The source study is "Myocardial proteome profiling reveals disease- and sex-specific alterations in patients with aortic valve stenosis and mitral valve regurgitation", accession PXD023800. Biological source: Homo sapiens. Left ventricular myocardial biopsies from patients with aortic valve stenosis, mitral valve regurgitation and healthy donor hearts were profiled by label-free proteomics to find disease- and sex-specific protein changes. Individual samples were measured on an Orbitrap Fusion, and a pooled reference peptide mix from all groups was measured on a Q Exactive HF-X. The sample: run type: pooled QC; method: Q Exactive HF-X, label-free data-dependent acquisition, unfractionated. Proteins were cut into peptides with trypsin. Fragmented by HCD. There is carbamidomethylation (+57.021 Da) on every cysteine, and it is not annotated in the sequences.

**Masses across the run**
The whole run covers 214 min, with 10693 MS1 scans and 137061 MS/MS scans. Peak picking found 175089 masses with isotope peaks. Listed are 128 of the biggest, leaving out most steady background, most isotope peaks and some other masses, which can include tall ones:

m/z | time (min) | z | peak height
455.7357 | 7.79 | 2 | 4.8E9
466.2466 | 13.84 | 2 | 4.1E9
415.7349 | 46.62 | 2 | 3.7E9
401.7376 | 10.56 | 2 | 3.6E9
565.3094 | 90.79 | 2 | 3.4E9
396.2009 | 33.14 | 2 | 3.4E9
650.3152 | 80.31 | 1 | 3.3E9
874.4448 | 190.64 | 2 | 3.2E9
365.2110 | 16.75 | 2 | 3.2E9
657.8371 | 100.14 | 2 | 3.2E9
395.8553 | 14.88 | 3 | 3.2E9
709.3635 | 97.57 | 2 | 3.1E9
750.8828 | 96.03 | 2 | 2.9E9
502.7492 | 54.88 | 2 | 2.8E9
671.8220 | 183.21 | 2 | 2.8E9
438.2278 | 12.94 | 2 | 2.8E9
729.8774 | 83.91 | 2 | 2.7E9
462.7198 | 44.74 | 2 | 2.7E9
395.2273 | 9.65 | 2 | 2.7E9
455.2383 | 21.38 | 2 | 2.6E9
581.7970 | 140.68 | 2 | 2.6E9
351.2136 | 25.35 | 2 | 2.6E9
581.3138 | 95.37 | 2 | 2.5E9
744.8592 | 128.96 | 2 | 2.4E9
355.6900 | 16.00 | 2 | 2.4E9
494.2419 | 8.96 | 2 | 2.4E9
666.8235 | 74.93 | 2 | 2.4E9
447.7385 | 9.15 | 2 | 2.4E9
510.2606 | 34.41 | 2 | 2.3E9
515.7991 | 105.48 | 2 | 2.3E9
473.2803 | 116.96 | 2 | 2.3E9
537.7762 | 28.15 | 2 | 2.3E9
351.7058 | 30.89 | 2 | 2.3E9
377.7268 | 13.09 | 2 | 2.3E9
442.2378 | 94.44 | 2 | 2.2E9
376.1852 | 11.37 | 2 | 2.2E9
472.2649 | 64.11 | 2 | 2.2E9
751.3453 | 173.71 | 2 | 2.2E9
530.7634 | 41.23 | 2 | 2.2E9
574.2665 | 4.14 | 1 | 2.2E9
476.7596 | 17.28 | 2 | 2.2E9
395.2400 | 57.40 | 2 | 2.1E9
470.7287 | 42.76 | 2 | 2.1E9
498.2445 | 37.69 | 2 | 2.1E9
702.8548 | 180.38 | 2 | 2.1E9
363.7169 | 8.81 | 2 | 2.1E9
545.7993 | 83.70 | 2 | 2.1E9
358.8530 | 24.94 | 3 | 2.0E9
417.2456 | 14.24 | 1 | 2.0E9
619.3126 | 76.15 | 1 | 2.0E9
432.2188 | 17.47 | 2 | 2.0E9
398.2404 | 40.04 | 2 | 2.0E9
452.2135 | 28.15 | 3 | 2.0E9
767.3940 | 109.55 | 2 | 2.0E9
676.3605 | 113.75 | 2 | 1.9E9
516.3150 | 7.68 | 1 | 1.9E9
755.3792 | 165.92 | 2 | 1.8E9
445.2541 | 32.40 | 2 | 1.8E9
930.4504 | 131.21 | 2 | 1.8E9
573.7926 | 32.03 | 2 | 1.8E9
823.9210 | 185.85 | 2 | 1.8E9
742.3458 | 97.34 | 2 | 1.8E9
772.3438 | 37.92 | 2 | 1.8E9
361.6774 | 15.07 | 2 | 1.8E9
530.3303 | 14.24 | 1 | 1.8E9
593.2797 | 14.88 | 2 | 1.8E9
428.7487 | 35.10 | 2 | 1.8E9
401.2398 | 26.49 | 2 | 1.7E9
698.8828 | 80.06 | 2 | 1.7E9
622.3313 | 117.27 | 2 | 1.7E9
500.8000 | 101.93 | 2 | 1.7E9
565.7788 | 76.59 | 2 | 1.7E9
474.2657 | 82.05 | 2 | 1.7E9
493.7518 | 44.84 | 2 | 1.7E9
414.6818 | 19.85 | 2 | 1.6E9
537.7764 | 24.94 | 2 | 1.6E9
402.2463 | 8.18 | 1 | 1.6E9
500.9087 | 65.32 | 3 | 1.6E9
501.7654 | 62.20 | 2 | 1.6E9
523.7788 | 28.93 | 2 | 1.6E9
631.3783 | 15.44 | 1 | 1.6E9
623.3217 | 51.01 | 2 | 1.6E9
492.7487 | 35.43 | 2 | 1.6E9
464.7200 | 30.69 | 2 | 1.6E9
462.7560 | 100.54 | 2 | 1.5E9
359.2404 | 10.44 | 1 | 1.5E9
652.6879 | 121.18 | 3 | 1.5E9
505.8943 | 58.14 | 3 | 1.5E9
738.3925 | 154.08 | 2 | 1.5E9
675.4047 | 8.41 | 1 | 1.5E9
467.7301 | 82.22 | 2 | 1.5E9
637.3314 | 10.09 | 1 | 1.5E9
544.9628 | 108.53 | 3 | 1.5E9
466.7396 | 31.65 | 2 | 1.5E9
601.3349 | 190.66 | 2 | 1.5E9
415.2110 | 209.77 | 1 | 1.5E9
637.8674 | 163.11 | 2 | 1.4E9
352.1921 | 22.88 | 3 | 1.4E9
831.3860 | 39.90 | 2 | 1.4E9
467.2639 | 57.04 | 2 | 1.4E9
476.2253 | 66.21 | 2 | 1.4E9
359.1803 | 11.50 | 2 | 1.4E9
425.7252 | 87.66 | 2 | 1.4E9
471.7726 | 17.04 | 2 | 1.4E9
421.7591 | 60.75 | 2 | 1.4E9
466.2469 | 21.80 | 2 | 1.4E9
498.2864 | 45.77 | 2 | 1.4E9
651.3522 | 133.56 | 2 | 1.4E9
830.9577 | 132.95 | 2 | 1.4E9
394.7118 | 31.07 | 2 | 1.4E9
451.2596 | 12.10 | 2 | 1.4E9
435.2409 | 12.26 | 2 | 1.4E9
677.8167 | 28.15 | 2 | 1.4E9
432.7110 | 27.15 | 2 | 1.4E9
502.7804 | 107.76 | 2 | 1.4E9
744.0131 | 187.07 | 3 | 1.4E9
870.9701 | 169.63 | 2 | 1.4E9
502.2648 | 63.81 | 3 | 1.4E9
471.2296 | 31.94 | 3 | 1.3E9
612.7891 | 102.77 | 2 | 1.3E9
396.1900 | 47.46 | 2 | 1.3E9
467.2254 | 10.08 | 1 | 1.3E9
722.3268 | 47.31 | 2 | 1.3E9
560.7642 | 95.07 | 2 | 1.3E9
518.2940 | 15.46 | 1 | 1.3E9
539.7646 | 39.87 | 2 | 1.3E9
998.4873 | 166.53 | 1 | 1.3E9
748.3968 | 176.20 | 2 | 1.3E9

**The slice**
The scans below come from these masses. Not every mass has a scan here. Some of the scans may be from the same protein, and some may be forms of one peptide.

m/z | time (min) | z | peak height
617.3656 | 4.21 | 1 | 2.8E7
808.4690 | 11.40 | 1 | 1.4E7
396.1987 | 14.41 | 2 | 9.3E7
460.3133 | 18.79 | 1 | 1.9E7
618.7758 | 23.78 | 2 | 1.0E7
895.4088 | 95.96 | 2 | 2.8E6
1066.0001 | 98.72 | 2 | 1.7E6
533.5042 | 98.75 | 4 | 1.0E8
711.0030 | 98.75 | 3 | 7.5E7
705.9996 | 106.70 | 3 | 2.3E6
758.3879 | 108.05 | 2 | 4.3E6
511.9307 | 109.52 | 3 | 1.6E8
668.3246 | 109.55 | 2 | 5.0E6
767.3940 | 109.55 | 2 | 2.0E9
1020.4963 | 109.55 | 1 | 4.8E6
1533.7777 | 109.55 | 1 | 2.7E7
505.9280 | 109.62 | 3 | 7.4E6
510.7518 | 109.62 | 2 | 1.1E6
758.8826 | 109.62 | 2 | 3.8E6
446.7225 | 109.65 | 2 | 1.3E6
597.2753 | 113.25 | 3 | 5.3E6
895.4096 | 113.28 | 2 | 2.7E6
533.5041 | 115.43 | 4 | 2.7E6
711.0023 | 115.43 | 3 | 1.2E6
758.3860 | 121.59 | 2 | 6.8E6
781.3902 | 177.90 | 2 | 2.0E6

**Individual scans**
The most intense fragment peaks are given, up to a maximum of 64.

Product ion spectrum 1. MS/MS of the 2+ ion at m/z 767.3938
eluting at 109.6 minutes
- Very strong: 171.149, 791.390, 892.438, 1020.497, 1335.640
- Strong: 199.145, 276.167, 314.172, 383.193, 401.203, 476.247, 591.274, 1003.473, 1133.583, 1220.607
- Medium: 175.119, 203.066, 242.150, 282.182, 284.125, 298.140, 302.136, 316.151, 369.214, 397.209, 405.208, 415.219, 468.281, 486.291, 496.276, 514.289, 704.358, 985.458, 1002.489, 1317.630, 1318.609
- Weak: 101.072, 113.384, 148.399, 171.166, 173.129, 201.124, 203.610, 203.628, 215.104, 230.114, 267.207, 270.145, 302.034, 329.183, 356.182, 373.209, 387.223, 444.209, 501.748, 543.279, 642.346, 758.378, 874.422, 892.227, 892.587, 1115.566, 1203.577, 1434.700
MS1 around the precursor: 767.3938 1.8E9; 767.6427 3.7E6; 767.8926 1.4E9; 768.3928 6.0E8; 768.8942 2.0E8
Candidate: VVDSLQTSLDAETR
Confidence in the match: 0.99
Source protein: Myosin-7 (MYH7, P12883) (or a close relative)
Peak labels: {"892.438": "y(8)+", "1020.497": "y(9)+", "171.149": "a(2)+", "1335.640": "y(12)+", "791.390": "y(7)+", "199.145": "b(2)+", "476.247": "y(4)+", "1003.473": "y(9)-NH3+", "1133.583": "y(10)+", "314.172": "b(3)+", "1220.607": "y(11)+", "591.274": "y(5)+", "276.167": "y(2)+", "401.203": "b(4)+", "383.193": "b(4)-H2O+", "704.358": "y(6)+", "1002.489": "y(9)-H2O+", "298.140": "int. DSL-H2O", "415.219": "int. VDSL", "486.291": "a(5)+", "203.066": "int. DS", "496.276": "b(5)-H2O+", "316.151": "int. DSL", "514.289": "b(5)+", "175.119": "y(1)+", "1317.630": "y(12)-H2O+", "302.136": "int. VDS", "242.150": "int. LQ", "405.208": "y(3)+", "284.125": "int. VDS-H2O", "1318.609": "y(12)-NH3+", "444.209": "int. DSLQ", "874.422": "y(8)-H2O+", "173.129": "int. SL-CO", "501.748": "y(9)-H2O++", "201.124": "int. SL", "215.104": "int. VD", "373.209": "a(4)+", "329.183": "int. SLQ", "642.346": "b(6)+", "101.072": "imm Q", "1434.700": "y(13)+", "230.114": "int. QT", "1115.566": "y(10)-H2O+", "1203.577": "y(11)-NH3+"}

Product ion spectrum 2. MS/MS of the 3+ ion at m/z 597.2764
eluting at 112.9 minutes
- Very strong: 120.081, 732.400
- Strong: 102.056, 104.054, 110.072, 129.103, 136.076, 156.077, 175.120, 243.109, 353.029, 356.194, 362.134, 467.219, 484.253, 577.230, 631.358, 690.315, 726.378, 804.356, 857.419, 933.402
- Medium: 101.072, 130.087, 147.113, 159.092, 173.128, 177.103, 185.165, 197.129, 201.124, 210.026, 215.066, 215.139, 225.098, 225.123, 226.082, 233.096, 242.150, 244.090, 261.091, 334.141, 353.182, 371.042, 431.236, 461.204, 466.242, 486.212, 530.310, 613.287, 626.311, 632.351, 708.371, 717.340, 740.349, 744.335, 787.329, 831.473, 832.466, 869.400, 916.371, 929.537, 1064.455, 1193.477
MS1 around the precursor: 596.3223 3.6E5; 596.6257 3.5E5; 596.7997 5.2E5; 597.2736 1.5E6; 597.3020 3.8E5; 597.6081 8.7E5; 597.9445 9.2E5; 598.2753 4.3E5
Candidate: KM[+15.9949]EGDLNEMEIQLSH
Confidence in the match: 0.99
Source protein: Myosin-7 (MYH7, P12883) (or a close relative)
Peak labels: {"243.109": "y(2)+", "156.077": "y(1)+", "726.378": "y(6)+", "102.056": "imm E", "933.402": "b(8)+", "104.054": "imm M", "577.230": "b(5)+", "356.194": "y(3)+", "804.356": "b(7)+", "857.419": "y(7)+", "110.072": "imm H", "690.315": "b(6)+", "484.253": "y(4)+", "708.371": "y(6)-H2O+", "466.242": "y(4)-H2O+", "225.098": "y(2)-H2O+", "101.072": "imm Q", "916.371": "b(8)-NH3+", "1193.477": "b(10)+", "869.400": "b(8)-CH4SO+", "787.329": "b(7)-NH3+", "626.311": "b(6)-CH4SO+"}

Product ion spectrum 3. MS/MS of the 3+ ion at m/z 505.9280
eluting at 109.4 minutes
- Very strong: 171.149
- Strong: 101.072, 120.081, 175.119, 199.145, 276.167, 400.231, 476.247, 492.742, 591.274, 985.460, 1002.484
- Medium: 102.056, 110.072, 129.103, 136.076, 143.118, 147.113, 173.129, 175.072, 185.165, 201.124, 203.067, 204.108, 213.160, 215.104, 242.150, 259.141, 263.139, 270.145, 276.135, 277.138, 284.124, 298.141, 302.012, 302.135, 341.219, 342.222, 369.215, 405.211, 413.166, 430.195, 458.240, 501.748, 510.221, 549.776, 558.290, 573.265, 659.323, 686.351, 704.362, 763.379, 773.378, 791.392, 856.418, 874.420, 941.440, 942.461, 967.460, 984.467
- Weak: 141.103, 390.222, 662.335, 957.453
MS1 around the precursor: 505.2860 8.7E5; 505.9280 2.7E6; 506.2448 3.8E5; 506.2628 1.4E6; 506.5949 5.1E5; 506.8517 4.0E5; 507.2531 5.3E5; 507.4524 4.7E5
Against scan 1, the neutral mass is about 18.01 Da lighter. Shared peaks include scan 1's b(2)+, y(1)+, y(2)+, y(3)+, y(4)+, y(5)+, y(6)+ and y(7)+. Shifted by that mass: that scan's y(8)+ to 874.420, y(9)+ to 1002.484.
Candidate: VVDSLQT[-18.0106]SLDAETR
Confidence in the match: 0.75
Could also be: VVDSLQTS[-18.0106]LDAETR (0.15)
Source protein: Myosin-7 (MYH7, P12883) (or a close relative)
Peak labels under the best match: {"171.149": "a(2)+", "591.274": "y(5)+", "985.460": "y(9)-NH3+", "1002.484": "y(9)+", "476.247": "y(4)+", "199.145": "b(2)+", "276.167": "y(2)+", "101.072": "imm Q", "492.742": "y(9)-H2O++", "175.119": "y(1)+", "173.129": "int. SL-CO", "704.362": "y(6)+", "856.418": "y(8)-H2O+", "302.135": "int. VDS", "203.067": "int. DS", "874.420": "y(8)+", "405.211": "y(3)+", "686.351": "y(6)-H2O+", "215.104": "int. VD", "242.150": "int. LQ", "773.378": "y(7)-H2O+", "984.467": "y(9)-H2O+", "558.290": "y(10)++", "573.265": "y(5)-H2O+", "501.748": "y(9)++", "201.124": "int. SL", "659.323": "y(12)++", "791.392": "y(7)+", "549.776": "y(10)-NH3++", "175.072": "int. DS-CO", "284.124": "int. VDS-H2O", "458.240": "y(4)-H2O+", "259.141": "y(2)-NH3+", "102.056": "imm E"}

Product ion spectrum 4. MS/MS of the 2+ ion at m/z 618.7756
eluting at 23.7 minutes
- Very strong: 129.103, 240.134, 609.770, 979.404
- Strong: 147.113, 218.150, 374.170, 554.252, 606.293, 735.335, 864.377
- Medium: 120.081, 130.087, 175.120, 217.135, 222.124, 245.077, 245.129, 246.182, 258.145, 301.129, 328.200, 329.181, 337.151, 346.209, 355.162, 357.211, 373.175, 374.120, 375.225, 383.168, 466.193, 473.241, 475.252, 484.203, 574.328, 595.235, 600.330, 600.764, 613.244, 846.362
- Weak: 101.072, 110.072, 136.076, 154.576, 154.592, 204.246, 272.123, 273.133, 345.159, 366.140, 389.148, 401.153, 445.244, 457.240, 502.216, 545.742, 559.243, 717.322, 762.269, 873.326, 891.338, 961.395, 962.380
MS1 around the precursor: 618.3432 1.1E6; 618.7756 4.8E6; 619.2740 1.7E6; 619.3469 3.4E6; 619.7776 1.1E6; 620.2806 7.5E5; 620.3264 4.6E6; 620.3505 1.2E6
Candidate: EKDEEMEQAK
Confidence in the match: 0.99
Source protein: Myosin-7 (MYH7, P12883) (or a close relative)
Peak labels: {"129.103": "y(1)-H2O+", "609.770": "precursor-H2O++", "979.404": "y(8)+", "240.134": "b(2)-H2O+", "147.113": "y(1)+", "864.377": "y(7)+", "554.252": "y(9)++", "606.293": "y(5)+", "735.335": "y(6)+", "218.150": "y(2)+", "355.162": "b(3)-H2O+", "475.252": "y(4)+", "130.087": "y(1)-NH3+", "346.209": "y(3)+", "484.203": "b(4)-H2O+", "329.181": "y(3)-NH3+", "328.200": "y(3)-H2O+", "373.175": "b(3)+", "613.244": "b(5)-H2O+", "846.362": "y(7)-H2O+", "258.145": "b(2)+", "374.120": "int. DEE", "245.077": "int. DE", "962.380": "y(8)-NH3+", "961.395": "y(8)-H2O+", "101.072": "imm Q", "717.322": "y(6)-H2O+", "873.326": "b(7)-H2O+", "457.240": "y(4)-H2O+", "389.148": "int. MEQ", "891.338": "b(7)+", "545.742": "y(9)-NH3++", "502.216": "b(4)+"}

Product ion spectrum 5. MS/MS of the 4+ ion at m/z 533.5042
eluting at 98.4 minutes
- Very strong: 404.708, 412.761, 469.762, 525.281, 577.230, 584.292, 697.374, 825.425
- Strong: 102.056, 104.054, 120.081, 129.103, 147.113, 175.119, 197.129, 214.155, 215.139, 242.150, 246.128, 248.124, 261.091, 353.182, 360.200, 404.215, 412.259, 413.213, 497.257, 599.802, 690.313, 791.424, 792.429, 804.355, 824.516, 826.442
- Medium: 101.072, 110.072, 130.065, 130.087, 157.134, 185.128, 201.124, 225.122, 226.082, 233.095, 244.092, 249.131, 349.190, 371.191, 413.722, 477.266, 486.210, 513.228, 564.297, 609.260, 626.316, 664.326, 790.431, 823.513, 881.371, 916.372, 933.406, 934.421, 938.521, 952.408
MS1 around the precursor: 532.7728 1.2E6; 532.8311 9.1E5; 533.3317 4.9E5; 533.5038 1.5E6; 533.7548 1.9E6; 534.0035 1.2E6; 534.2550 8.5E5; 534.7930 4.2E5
Compared with scan 2, the neutral mass is about 341.18 Da heavier. Shared peaks include scan 2's b(5)+, b(6)+, b(7)+ and b(8)+. Moved by the same mass: scan 2's y(1)+ to 497.257 (y(4)+ here), y(2)+ to 584.292 (y(5)+ here), y(3)+ to 697.374 (y(6)+ here), y(4)+ to 825.425 (y(7)+ here).
Candidate: KM[+15.9949]EGDLNEMEIQLSHANR
Confidence in the match: 0.99
Source protein: Myosin-7 (MYH7, P12883) (or a close relative)
Peak labels: {"584.292": "y(5)+", "697.374": "y(6)+", "577.230": "b(5)+", "469.762": "y(8)++", "825.425": "y(7)+", "404.708": "y(7)-NH3++", "525.281": "y(9)-H2O++", "102.056": "imm E", "497.257": "y(4)+", "599.802": "y(10)++", "104.054": "imm M", "242.150": "int. IQ", "690.313": "b(6)+", "360.200": "y(3)+", "404.215": "y(7)-H2O++", "261.091": "int. EM", "214.155": "int. IQ-CO", "175.119": "y(1)+", "353.182": "int. EIQ-H2O", "804.355": "b(7)+", "101.072": "imm Q", "933.406": "b(8)+", "938.521": "y(8)+", "233.095": "int. EM-CO", "110.072": "imm H", "349.190": "y(6)++", "244.092": "int. NE", "249.131": "y(4)++", "371.191": "int. EIQ", "226.082": "int. NE-H2O", "513.228": "b(5)-CH4SO+", "201.124": "int. LS", "664.326": "y(11)++", "916.372": "b(8)-NH3+", "626.316": "b(6)-CH4SO+"}

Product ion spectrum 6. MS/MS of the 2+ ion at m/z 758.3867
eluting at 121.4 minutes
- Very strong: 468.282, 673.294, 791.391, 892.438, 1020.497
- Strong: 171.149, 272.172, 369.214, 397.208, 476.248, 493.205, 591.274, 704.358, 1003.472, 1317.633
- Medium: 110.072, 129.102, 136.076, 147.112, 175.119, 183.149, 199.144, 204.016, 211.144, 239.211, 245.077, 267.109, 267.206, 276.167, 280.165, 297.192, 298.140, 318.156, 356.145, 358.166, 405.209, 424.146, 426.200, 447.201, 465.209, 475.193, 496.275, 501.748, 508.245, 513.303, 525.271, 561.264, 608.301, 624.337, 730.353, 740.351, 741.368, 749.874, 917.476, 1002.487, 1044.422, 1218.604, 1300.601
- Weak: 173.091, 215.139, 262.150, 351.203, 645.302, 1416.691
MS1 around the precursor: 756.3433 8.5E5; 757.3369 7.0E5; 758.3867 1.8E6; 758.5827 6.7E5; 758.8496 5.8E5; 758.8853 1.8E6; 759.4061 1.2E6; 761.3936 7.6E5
Compared with scan 1, the neutral mass is about 18.01 Da lighter. The peaks in common include scan 1's y(2)+, y(3)+, y(4)+, y(5)+, y(6)+, y(7)+, y(8)+ and y(9)+. Shifted by that mass: that scan's b(5)+ to 496.275, b(6)+ to 624.337, y(12)+ to 1317.633, y(13)+ to 1416.691.
Candidate: VVD[-18.0106]SLQTSLDAETR
Confidence in the match: 0.70
Could also be: VVDS[-18.0106]LQTSLDAETR (0.20)
Source protein: Myosin-7 (MYH7, P12883) (or a close relative)
Peak labels under the best match: {"892.438": "y(8)+", "1020.497": "y(9)+", "791.391": "y(7)+", "468.282": "a(5)+", "171.149": "a(2)+", "1317.633": "y(12)+", "397.208": "int. VD[-18.0106]SL", "591.274": "y(5)+", "476.248": "y(4)+", "1003.472": "y(9)-NH3+", "704.358": "y(6)+", "276.167": "y(2)+", "199.144": "b(2)+", "175.119": "y(1)+", "1002.487": "y(9)-H2O+", "1300.601": "y(12)-NH3+", "426.200": "int. D[-18.0106]SLQ", "298.140": "int. D[-18.0106]SL", "405.209": "y(3)+", "624.337": "b(6)+", "749.874": "precursor-NH3++", "496.275": "b(5)+", "501.748": "y(9)-H2O++", "1416.691": "y(13)+"}

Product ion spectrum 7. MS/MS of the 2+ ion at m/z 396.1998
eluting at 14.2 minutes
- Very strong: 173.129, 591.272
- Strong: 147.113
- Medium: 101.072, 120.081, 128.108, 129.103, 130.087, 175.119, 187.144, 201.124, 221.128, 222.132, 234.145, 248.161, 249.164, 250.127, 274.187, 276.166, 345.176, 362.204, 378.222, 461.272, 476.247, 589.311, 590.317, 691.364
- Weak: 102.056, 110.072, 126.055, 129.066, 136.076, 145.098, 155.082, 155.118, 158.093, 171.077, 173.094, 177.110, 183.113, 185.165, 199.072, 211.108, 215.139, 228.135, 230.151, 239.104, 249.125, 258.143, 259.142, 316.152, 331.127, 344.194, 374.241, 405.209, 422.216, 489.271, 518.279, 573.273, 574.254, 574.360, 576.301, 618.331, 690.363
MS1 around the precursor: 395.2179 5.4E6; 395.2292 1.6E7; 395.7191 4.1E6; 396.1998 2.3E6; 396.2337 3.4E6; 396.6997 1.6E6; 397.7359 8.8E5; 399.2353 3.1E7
Relative to scan 1, the neutral mass is about 742.39 Da lighter. Shared peaks include scan 1's y(1)+, y(2)+, y(3)+, y(4)+ and y(5)+.
Candidate: SLDAETR
Confidence in the match: 0.80
Could also be: SIDAETR (0.15)
Source protein: Myosin-7 (MYH7, P12883) (or a close relative)
Peak labels under the best match: {"173.129": "a(2)+", "591.272": "y(5)+", "201.124": "b(2)+", "476.247": "y(4)+", "276.166": "y(2)+", "175.119": "y(1)+", "405.209": "y(3)+", "183.113": "b(2)-H2O+", "259.142": "y(2)-NH3+", "158.093": "y(1)-NH3+", "102.056": "imm E", "574.254": "y(5)-NH3+", "316.152": "b(3)+"}

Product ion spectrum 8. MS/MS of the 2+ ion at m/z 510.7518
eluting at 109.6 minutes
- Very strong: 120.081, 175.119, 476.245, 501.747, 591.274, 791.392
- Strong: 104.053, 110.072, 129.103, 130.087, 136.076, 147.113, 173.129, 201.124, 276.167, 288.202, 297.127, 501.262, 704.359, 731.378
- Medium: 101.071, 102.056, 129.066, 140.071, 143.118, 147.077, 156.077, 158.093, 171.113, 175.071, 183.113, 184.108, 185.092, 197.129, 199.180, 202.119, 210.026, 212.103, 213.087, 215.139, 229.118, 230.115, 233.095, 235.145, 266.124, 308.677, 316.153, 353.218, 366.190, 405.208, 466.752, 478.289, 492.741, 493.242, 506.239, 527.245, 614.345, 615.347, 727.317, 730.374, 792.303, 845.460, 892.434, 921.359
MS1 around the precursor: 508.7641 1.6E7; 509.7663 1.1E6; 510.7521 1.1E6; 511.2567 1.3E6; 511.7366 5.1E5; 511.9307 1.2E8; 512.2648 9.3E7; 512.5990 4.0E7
Compared with scan 1, the neutral mass is about 513.28 Da lighter. The peaks in common include that scan's y(1)+, y(2)+, y(3)+, y(4)+, y(5)+, y(6)+, y(7)+ and y(8)+.
Candidate: QTSLDAETR
Confidence in the match: 0.99
Source protein: Myosin-7 (MYH7, P12883) (or a close relative)
Peak labels: {"591.274": "y(5)+", "501.747": "precursor-H2O++", "791.392": "y(7)+", "476.245": "y(4)+", "175.119": "y(1)+", "276.167": "y(2)+", "704.359": "y(6)+", "102.056": "imm E", "101.071": "a(1)+", "212.103": "b(2)-H2O+", "405.208": "y(3)+", "892.434": "y(8)+", "213.087": "b(2)-NH3+", "230.115": "b(2)+", "202.119": "a(2)+", "316.153": "int. SLD", "158.093": "y(1)-NH3+", "527.245": "b(5)-H2O+"}

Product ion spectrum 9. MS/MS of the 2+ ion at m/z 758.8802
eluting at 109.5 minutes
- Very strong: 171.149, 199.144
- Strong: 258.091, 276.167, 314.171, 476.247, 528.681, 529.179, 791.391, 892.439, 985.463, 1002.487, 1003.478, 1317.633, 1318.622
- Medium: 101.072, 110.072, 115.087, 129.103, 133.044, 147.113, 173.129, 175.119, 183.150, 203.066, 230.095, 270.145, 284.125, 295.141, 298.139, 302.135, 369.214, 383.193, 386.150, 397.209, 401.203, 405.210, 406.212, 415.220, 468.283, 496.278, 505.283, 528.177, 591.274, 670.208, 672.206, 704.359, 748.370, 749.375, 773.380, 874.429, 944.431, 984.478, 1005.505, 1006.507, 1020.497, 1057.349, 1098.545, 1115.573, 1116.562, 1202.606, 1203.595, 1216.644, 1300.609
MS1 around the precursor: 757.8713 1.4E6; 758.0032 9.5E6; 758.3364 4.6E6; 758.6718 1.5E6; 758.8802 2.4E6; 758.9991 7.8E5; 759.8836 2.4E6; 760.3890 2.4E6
Compared with scan 1, this peptide measures about 17.03 Da lighter. Recurring here: that scan's y(1)+, y(2)+, y(3)+, y(4)+, y(5)+, y(6)+, y(7)+ and y(8)+. Shifted by that mass: that scan's y(9)+ to 1003.478, y(10)+ to 1116.562, y(11)+ to 1203.595, y(12)+ to 1318.622.
Candidate: VVDSLQ[-17.0265]TSLDAETR
Confidence in the match: 0.75
Source protein: Myosin-7 (MYH7, P12883) (or a close relative), if the peptide is right
Peak labels: {"171.149": "a(2)+", "199.144": "b(2)+", "1003.478": "y(9)+", "1318.622": "y(12)+", "476.247": "y(4)+", "892.439": "y(8)+", "276.167": "y(2)+", "791.391": "y(7)+", "985.463": "y(9)-H2O+", "314.171": "b(3)+", "383.193": "b(4)-H2O+", "874.429": "y(8)-H2O+", "591.274": "y(5)+", "401.203": "b(4)+", "1203.595": "y(11)+", "704.359": "y(6)+", "175.119": "y(1)+", "203.066": "int. DS", "415.220": "int. VDSL", "1098.545": "y(10)-H2O+", "1116.562": "y(10)+", "284.125": "int. VDS-H2O", "773.380": "y(7)-H2O+", "302.135": "int. VDS", "496.278": "b(5)-H2O+", "1300.609": "y(12)-H2O+", "405.210": "y(3)+"}

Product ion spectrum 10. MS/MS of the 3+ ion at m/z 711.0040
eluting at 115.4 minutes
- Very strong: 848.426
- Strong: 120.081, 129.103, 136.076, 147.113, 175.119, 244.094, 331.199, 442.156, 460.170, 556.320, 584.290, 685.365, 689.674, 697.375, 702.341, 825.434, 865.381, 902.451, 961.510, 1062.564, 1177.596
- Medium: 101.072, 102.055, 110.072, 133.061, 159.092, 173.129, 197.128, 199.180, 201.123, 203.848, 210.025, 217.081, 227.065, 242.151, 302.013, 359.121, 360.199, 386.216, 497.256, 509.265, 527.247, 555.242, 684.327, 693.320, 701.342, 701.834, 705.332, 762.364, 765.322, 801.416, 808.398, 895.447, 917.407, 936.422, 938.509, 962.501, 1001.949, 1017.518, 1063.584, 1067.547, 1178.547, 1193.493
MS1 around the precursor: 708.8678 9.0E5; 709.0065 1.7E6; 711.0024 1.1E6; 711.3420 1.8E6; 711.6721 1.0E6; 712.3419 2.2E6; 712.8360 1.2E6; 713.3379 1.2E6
The same neutral mass as scan 5, in a different charge state, but 17 min later. A modification may sit on another residue here, which would move the fragments between the two sites. Shared peaks include scan 5's y(1)+, y(3)+, y(4)+, y(5)+, y(6)+, y(7)+ and y(8)+.
Candidate: KMEGDLNEM[+15.9949]EIQLSHANR
Confidence in the match: 0.98
Source protein: Myosin-7 (MYH7, P12883) (or a close relative)
Peak labels: {"825.434": "y(7)+", "697.375": "y(6)+", "584.290": "y(5)+", "175.119": "y(1)+", "102.055": "imm E", "110.072": "imm H", "1193.493": "b(10)+", "101.072": "imm Q", "497.256": "y(4)+", "1001.949": "y(17)++", "938.509": "y(8)+", "705.332": "precursor-NH3+++", "360.199": "y(3)+", "1067.547": "y(9)+", "808.398": "y(7)-NH3+", "917.407": "b(8)+", "936.422": "y(16)++"}

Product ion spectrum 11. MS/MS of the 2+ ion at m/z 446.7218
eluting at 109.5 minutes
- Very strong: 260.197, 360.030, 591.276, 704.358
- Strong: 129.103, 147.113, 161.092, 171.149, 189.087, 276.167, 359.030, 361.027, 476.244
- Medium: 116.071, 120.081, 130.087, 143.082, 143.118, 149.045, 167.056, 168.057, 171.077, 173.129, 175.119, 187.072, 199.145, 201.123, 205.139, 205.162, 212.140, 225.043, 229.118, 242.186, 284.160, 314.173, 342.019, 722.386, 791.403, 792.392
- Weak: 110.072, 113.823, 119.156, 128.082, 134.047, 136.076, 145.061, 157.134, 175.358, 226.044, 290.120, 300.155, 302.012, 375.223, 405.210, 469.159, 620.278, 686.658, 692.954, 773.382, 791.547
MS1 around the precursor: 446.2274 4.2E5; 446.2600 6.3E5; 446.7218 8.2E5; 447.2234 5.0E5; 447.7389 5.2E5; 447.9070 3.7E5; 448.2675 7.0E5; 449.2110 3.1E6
Relative to scan 8, the neutral mass is about 128.06 Da lighter. The two peak together, so the shorter may have broken off the longer in the ion source. The peaks in common include that scan's y(1)+, y(2)+, y(3)+, y(4)+, y(5)+ and y(6)+.
Candidate: TSLDAETR
Confidence in the match: 0.99
Source protein: Myosin-7 (MYH7, P12883) (or a close relative)
Peak labels: {"591.276": "y(5)+", "704.358": "y(6)+", "161.092": "a(2)+", "476.244": "y(4)+", "189.087": "b(2)+", "276.167": "y(2)+", "175.119": "y(1)+", "284.160": "b(3)-H2O+", "171.077": "b(2)-H2O+", "773.382": "y(7)-H2O+", "300.155": "int. LDA", "405.210": "y(3)+"}

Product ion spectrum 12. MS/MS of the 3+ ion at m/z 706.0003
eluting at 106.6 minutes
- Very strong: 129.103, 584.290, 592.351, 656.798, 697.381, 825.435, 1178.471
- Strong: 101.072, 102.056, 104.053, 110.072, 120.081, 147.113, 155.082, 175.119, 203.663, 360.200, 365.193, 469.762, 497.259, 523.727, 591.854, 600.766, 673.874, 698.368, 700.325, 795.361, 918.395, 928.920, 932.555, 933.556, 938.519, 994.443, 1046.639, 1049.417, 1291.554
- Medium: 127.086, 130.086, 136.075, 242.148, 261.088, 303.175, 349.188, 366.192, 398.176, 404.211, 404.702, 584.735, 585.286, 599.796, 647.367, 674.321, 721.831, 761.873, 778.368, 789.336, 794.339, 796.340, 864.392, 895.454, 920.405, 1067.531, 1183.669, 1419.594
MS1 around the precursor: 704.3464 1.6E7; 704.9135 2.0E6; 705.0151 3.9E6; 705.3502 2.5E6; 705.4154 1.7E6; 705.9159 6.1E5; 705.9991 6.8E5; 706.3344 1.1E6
Compared with scan 5, the neutral mass is about 15.01 Da lighter. Shared peaks include that scan's y(4)+, y(5)+, y(6)+, y(6)++, y(7)+, y(8)+, y(8)++ and y(10)++. Moved by the same mass: scan 5's b(7)+ to 789.336, b(8)+ to 918.395.
Candidate: KMEGDLN[+0.9840]EMEIQLSHANR
Confidence in the match: 0.98
Source protein: Myosin-7 (MYH7, P12883) (or a close relative)
Peak labels: {"584.290": "y(5)+", "697.381": "y(6)+", "825.435": "y(7)+", "1178.471": "b(10)+", "110.072": "imm H", "175.119": "y(1)+", "497.259": "y(4)+", "938.519": "y(8)+", "918.395": "b(8)+", "700.325": "precursor-NH3+++", "102.056": "imm E", "360.200": "y(3)+", "928.920": "y(16)++", "469.762": "y(8)++", "104.053": "imm M", "101.072": "imm Q", "1291.554": "b(11)+", "1049.417": "b(9)+", "994.443": "y(17)++", "261.088": "int. ME", "349.188": "y(6)++", "778.368": "y(13)++", "674.321": "b(6)+", "404.702": "y(7)-NH3++", "599.796": "y(10)++", "864.392": "y(15)++", "721.831": "y(12)++", "789.336": "b(7)+", "242.148": "int. IQ", "404.211": "y(7)-H2O++", "920.405": "y(16)-NH3++", "1419.594": "b(12)+"}

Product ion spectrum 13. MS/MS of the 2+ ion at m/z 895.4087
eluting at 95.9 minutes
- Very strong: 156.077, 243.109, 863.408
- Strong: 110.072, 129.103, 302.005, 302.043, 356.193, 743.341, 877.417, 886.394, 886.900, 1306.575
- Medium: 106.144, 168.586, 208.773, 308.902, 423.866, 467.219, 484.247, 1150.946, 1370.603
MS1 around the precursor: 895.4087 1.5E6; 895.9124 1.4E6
Same neutral mass as scan 2, in a different charge state, but 17 min earlier. A modification may sit on another residue here, which would move the fragments between the two sites. The peaks in common include that scan's y(1)+, y(2)+, y(3)+ and y(4)+.
Candidate: KMEGDLNEM[+15.9949]EIQLSH
Confidence in the match: 0.50
Could also be: KM[+15.9949]EGDLNEMEIQLSH (0.40)
Source protein: Myosin-7 (MYH7, P12883) (or a close relative)
Peak labels under the best match: {"156.077": "y(1)+", "863.408": "precursor-CH4SO++", "243.109": "y(2)+", "356.193": "y(3)+", "886.900": "precursor-NH3++", "110.072": "imm H", "1306.575": "b(11)+", "484.247": "y(4)+"}

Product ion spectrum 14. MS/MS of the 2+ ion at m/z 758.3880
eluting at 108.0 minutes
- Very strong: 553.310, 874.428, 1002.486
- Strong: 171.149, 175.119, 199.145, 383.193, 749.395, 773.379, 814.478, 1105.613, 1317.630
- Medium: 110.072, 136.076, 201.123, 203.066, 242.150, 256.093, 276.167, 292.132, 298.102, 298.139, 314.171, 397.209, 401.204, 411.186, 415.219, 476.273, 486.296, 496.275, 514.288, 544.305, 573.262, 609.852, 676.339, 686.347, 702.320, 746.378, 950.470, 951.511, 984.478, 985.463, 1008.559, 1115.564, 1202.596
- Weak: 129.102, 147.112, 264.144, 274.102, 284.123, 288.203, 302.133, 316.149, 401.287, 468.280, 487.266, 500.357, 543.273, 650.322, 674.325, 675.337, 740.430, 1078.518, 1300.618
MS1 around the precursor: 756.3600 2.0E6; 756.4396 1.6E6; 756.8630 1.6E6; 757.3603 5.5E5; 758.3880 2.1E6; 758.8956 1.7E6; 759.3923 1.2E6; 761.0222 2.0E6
Relative to scan 1, this peptide measures about 18.01 Da lighter. The peaks in common include that scan's b(2)+, b(3)+, b(4)+, b(5)+, y(1)+ and y(2)+. Shifted by that mass: scan 1's y(5)+ to 573.262, y(6)+ to 686.347, y(7)+ to 773.379, y(8)+ to 874.428, y(9)+ to 1002.486.
Candidate: VVDSLQTSLD[-18.0106]AETR
Confidence in the match: 0.60
Could also be: VVDSLQTSLDAE[-18.0106]TR (0.25)
Source protein: Myosin-7 (MYH7, P12883) (or a close relative)
Peak labels under the best match: {"874.428": "y(8)+", "1002.486": "y(9)+", "171.149": "a(2)+", "1317.630": "y(12)+", "773.379": "y(7)+", "383.193": "b(4)-H2O+", "199.145": "b(2)+", "175.119": "y(1)+", "1115.564": "y(10)+", "686.347": "y(6)+", "401.204": "b(4)+", "1202.596": "y(11)+", "314.171": "b(3)+", "276.167": "y(2)+", "985.463": "y(9)-NH3+", "573.262": "y(5)+", "984.478": "y(9)-H2O+", "298.139": "int. SLD[-18.0106]", "415.219": "int. VDSL", "201.123": "int. SL", "242.150": "int. LQ", "496.275": "b(5)-H2O+", "298.102": "int. D[-18.0106]AE", "486.296": "a(5)+", "203.066": "int. DS", "411.186": "int. LD[-18.0106]AE", "514.288": "b(5)+", "316.149": "int. DSL", "284.123": "int. VDS-H2O", "302.133": "int. VDS"}

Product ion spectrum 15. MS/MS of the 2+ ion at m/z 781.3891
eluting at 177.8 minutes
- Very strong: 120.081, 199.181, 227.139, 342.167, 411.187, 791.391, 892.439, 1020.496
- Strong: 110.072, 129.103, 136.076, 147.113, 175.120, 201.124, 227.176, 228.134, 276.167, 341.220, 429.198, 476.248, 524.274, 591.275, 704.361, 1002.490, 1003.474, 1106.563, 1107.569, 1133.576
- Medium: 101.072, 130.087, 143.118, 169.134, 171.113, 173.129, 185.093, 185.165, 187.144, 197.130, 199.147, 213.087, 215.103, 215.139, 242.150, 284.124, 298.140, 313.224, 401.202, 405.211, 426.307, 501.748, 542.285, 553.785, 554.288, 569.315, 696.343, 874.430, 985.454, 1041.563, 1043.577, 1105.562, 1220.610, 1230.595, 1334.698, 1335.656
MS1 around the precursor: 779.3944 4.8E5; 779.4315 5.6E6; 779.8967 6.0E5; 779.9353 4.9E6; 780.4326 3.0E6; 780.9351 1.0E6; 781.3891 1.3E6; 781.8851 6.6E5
Relative to scan 1, this peptide measures about 27.99 Da heavier. Recurring here: scan 1's y(5)+, y(6)+, y(7)+, y(8)+, y(9)+, y(10)+, y(11)+ and y(12)+. Moved by the same mass: scan 1's b(2)+ to 227.139, b(3)+ to 342.167, b(4)+ to 429.198, b(5)+ to 542.285.
Candidate: [+27.9949]-VVDSLQTSLDAETR
Confidence in the match: 0.90
Source protein: Myosin-7 (MYH7, P12883) (or a close relative)
Peak labels: {"411.187": "b(4)-H2O+", "892.439": "y(8)+", "1020.496": "y(9)+", "227.139": "b(2)+", "342.167": "b(3)+", "791.391": "y(7)+", "476.248": "y(4)+", "429.198": "b(4)+", "524.274": "b(5)-H2O+", "276.167": "y(2)+", "175.120": "y(1)+", "591.275": "y(5)+", "1002.490": "y(9)-H2O+", "1133.576": "y(10)+", "1003.474": "y(9)-NH3+", "201.124": "int. SL", "704.361": "y(6)+", "173.129": "int. SL-CO", "101.072": "imm Q", "1220.610": "y(11)+", "1335.656": "y(12)+", "215.103": "int. VD", "405.211": "y(3)+", "401.202": "a(4)+", "242.150": "int. LQ", "199.147": "a(2)+", "542.285": "b(5)+", "874.430": "y(8)-H2O+", "501.748": "y(9)-H2O++"}

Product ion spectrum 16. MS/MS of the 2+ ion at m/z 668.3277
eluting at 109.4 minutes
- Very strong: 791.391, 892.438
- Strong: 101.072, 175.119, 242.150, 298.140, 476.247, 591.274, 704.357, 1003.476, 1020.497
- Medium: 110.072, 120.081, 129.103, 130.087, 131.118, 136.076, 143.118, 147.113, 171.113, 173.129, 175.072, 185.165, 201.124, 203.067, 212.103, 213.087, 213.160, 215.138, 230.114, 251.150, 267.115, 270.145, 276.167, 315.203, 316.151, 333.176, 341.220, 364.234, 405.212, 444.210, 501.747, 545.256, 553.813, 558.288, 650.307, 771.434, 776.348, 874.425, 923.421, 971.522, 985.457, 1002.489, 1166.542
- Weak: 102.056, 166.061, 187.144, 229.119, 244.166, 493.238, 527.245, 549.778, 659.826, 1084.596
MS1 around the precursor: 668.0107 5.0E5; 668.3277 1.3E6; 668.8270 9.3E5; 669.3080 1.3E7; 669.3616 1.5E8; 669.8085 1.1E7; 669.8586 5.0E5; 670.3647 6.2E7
Compared with scan 1, the neutral mass is about 198.13 Da lighter. The two peak together, so the shorter may have broken off the longer in the ion source. Recurring here: scan 1's y(2)+, y(3)+, y(4)+, y(5)+, y(6)+, y(7)+, y(8)+ and y(9)+. Shifted by that mass: that scan's b(4)+ to 203.067 (b(2)+ here), b(5)+ to 316.151 (b(3)+ here), b(6)+ to 444.210 (b(4)+ here).
Candidate: DSLQTSLDAETR
Confidence in the match: 0.90
Source protein: Myosin-7 (MYH7, P12883) (or a close relative)
Peak labels: {"892.438": "y(8)+", "791.391": "y(7)+", "298.140": "b(3)-H2O+", "591.274": "y(5)+", "1020.497": "y(9)+", "476.247": "y(4)+", "704.357": "y(6)+", "175.119": "y(1)+", "242.150": "int. LQ", "1003.476": "y(9)-NH3+", "101.072": "imm Q", "276.167": "y(2)+", "203.067": "b(2)+", "501.747": "y(9)-H2O++", "212.103": "int. QT-H2O", "316.151": "b(3)+", "1002.489": "y(9)-H2O+", "201.124": "int. SL", "173.129": "int. SL-CO", "405.212": "y(3)+", "230.114": "int. QT", "175.072": "a(2)+", "874.425": "y(8)-H2O+", "545.256": "b(5)+", "558.288": "y(10)-H2O++", "444.210": "b(4)+", "229.119": "int. LD", "102.056": "imm E", "527.245": "b(5)-H2O+"}

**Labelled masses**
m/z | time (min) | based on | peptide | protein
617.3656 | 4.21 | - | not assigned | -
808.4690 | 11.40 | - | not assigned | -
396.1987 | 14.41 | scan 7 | SLDAETR (I or L uncertain) | MYH7 (or a close relative)
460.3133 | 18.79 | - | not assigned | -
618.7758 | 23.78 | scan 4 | EKDEEMEQAK | MYH7 (or a close relative)
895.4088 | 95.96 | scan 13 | KMEGDLNEM[+15.9949]EIQLSH (site uncertain) | MYH7 (or a close relative)
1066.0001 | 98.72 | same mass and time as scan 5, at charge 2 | KM[+15.9949]EGDLNEMEIQLSHANR | MYH7 (or a close relative)
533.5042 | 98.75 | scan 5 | KM[+15.9949]EGDLNEMEIQLSHANR | MYH7 (or a close relative)
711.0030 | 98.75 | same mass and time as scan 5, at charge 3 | KM[+15.9949]EGDLNEMEIQLSHANR | MYH7 (or a close relative)
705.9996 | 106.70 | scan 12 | KMEGDLN[+0.9840]EMEIQLSHANR | MYH7 (or a close relative)
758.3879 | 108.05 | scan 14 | VVDSLQTSLD[-18.0106]AETR (site uncertain) | MYH7 (or a close relative)
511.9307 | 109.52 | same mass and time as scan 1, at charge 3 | VVDSLQTSLDAETR | MYH7 (or a close relative)
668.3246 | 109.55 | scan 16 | DSLQTSLDAETR | MYH7 (or a close relative)
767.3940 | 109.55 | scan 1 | VVDSLQTSLDAETR | MYH7 (or a close relative)
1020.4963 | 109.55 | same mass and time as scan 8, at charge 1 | QTSLDAETR | MYH7 (or a close relative)
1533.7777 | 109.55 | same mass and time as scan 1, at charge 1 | VVDSLQTSLDAETR | MYH7 (or a close relative)
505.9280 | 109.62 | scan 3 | VVDSLQT[-18.0106]SLDAETR (site uncertain) | MYH7 (or a close relative)
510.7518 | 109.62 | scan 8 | QTSLDAETR | MYH7 (or a close relative)
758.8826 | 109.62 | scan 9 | VVDSLQ[-17.0265]TSLDAETR (uncertain) | MYH7 (or a close relative), if the peptide is right
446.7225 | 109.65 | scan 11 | TSLDAETR | MYH7 (or a close relative)
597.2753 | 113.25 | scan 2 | KM[+15.9949]EGDLNEMEIQLSH | MYH7 (or a close relative)
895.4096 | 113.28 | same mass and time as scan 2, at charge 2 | KM[+15.9949]EGDLNEMEIQLSH | MYH7 (or a close relative)
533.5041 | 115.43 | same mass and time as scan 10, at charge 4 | KMEGDLNEM[+15.9949]EIQLSHANR | MYH7 (or a close relative)
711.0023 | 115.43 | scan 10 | KMEGDLNEM[+15.9949]EIQLSHANR | MYH7 (or a close relative)
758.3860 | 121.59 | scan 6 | VVD[-18.0106]SLQTSLDAETR (site uncertain) | MYH7 (or a close relative)
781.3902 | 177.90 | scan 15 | [+27.9949]-VVDSLQTSLDAETR | MYH7 (or a close relative)

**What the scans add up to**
- Scans 1, 2, 3, 4, 5, 6, 7, 8, 10, 11, 12, 13, 14, 15 and 16: 8 peptides of Myosin-7 (MYH7, P12883). These scans cover residues 1578-1587, 1593-1606 and 1617-1634 of its 1935 residues. Each could also come from a close relative. Scan 9 may belong here too.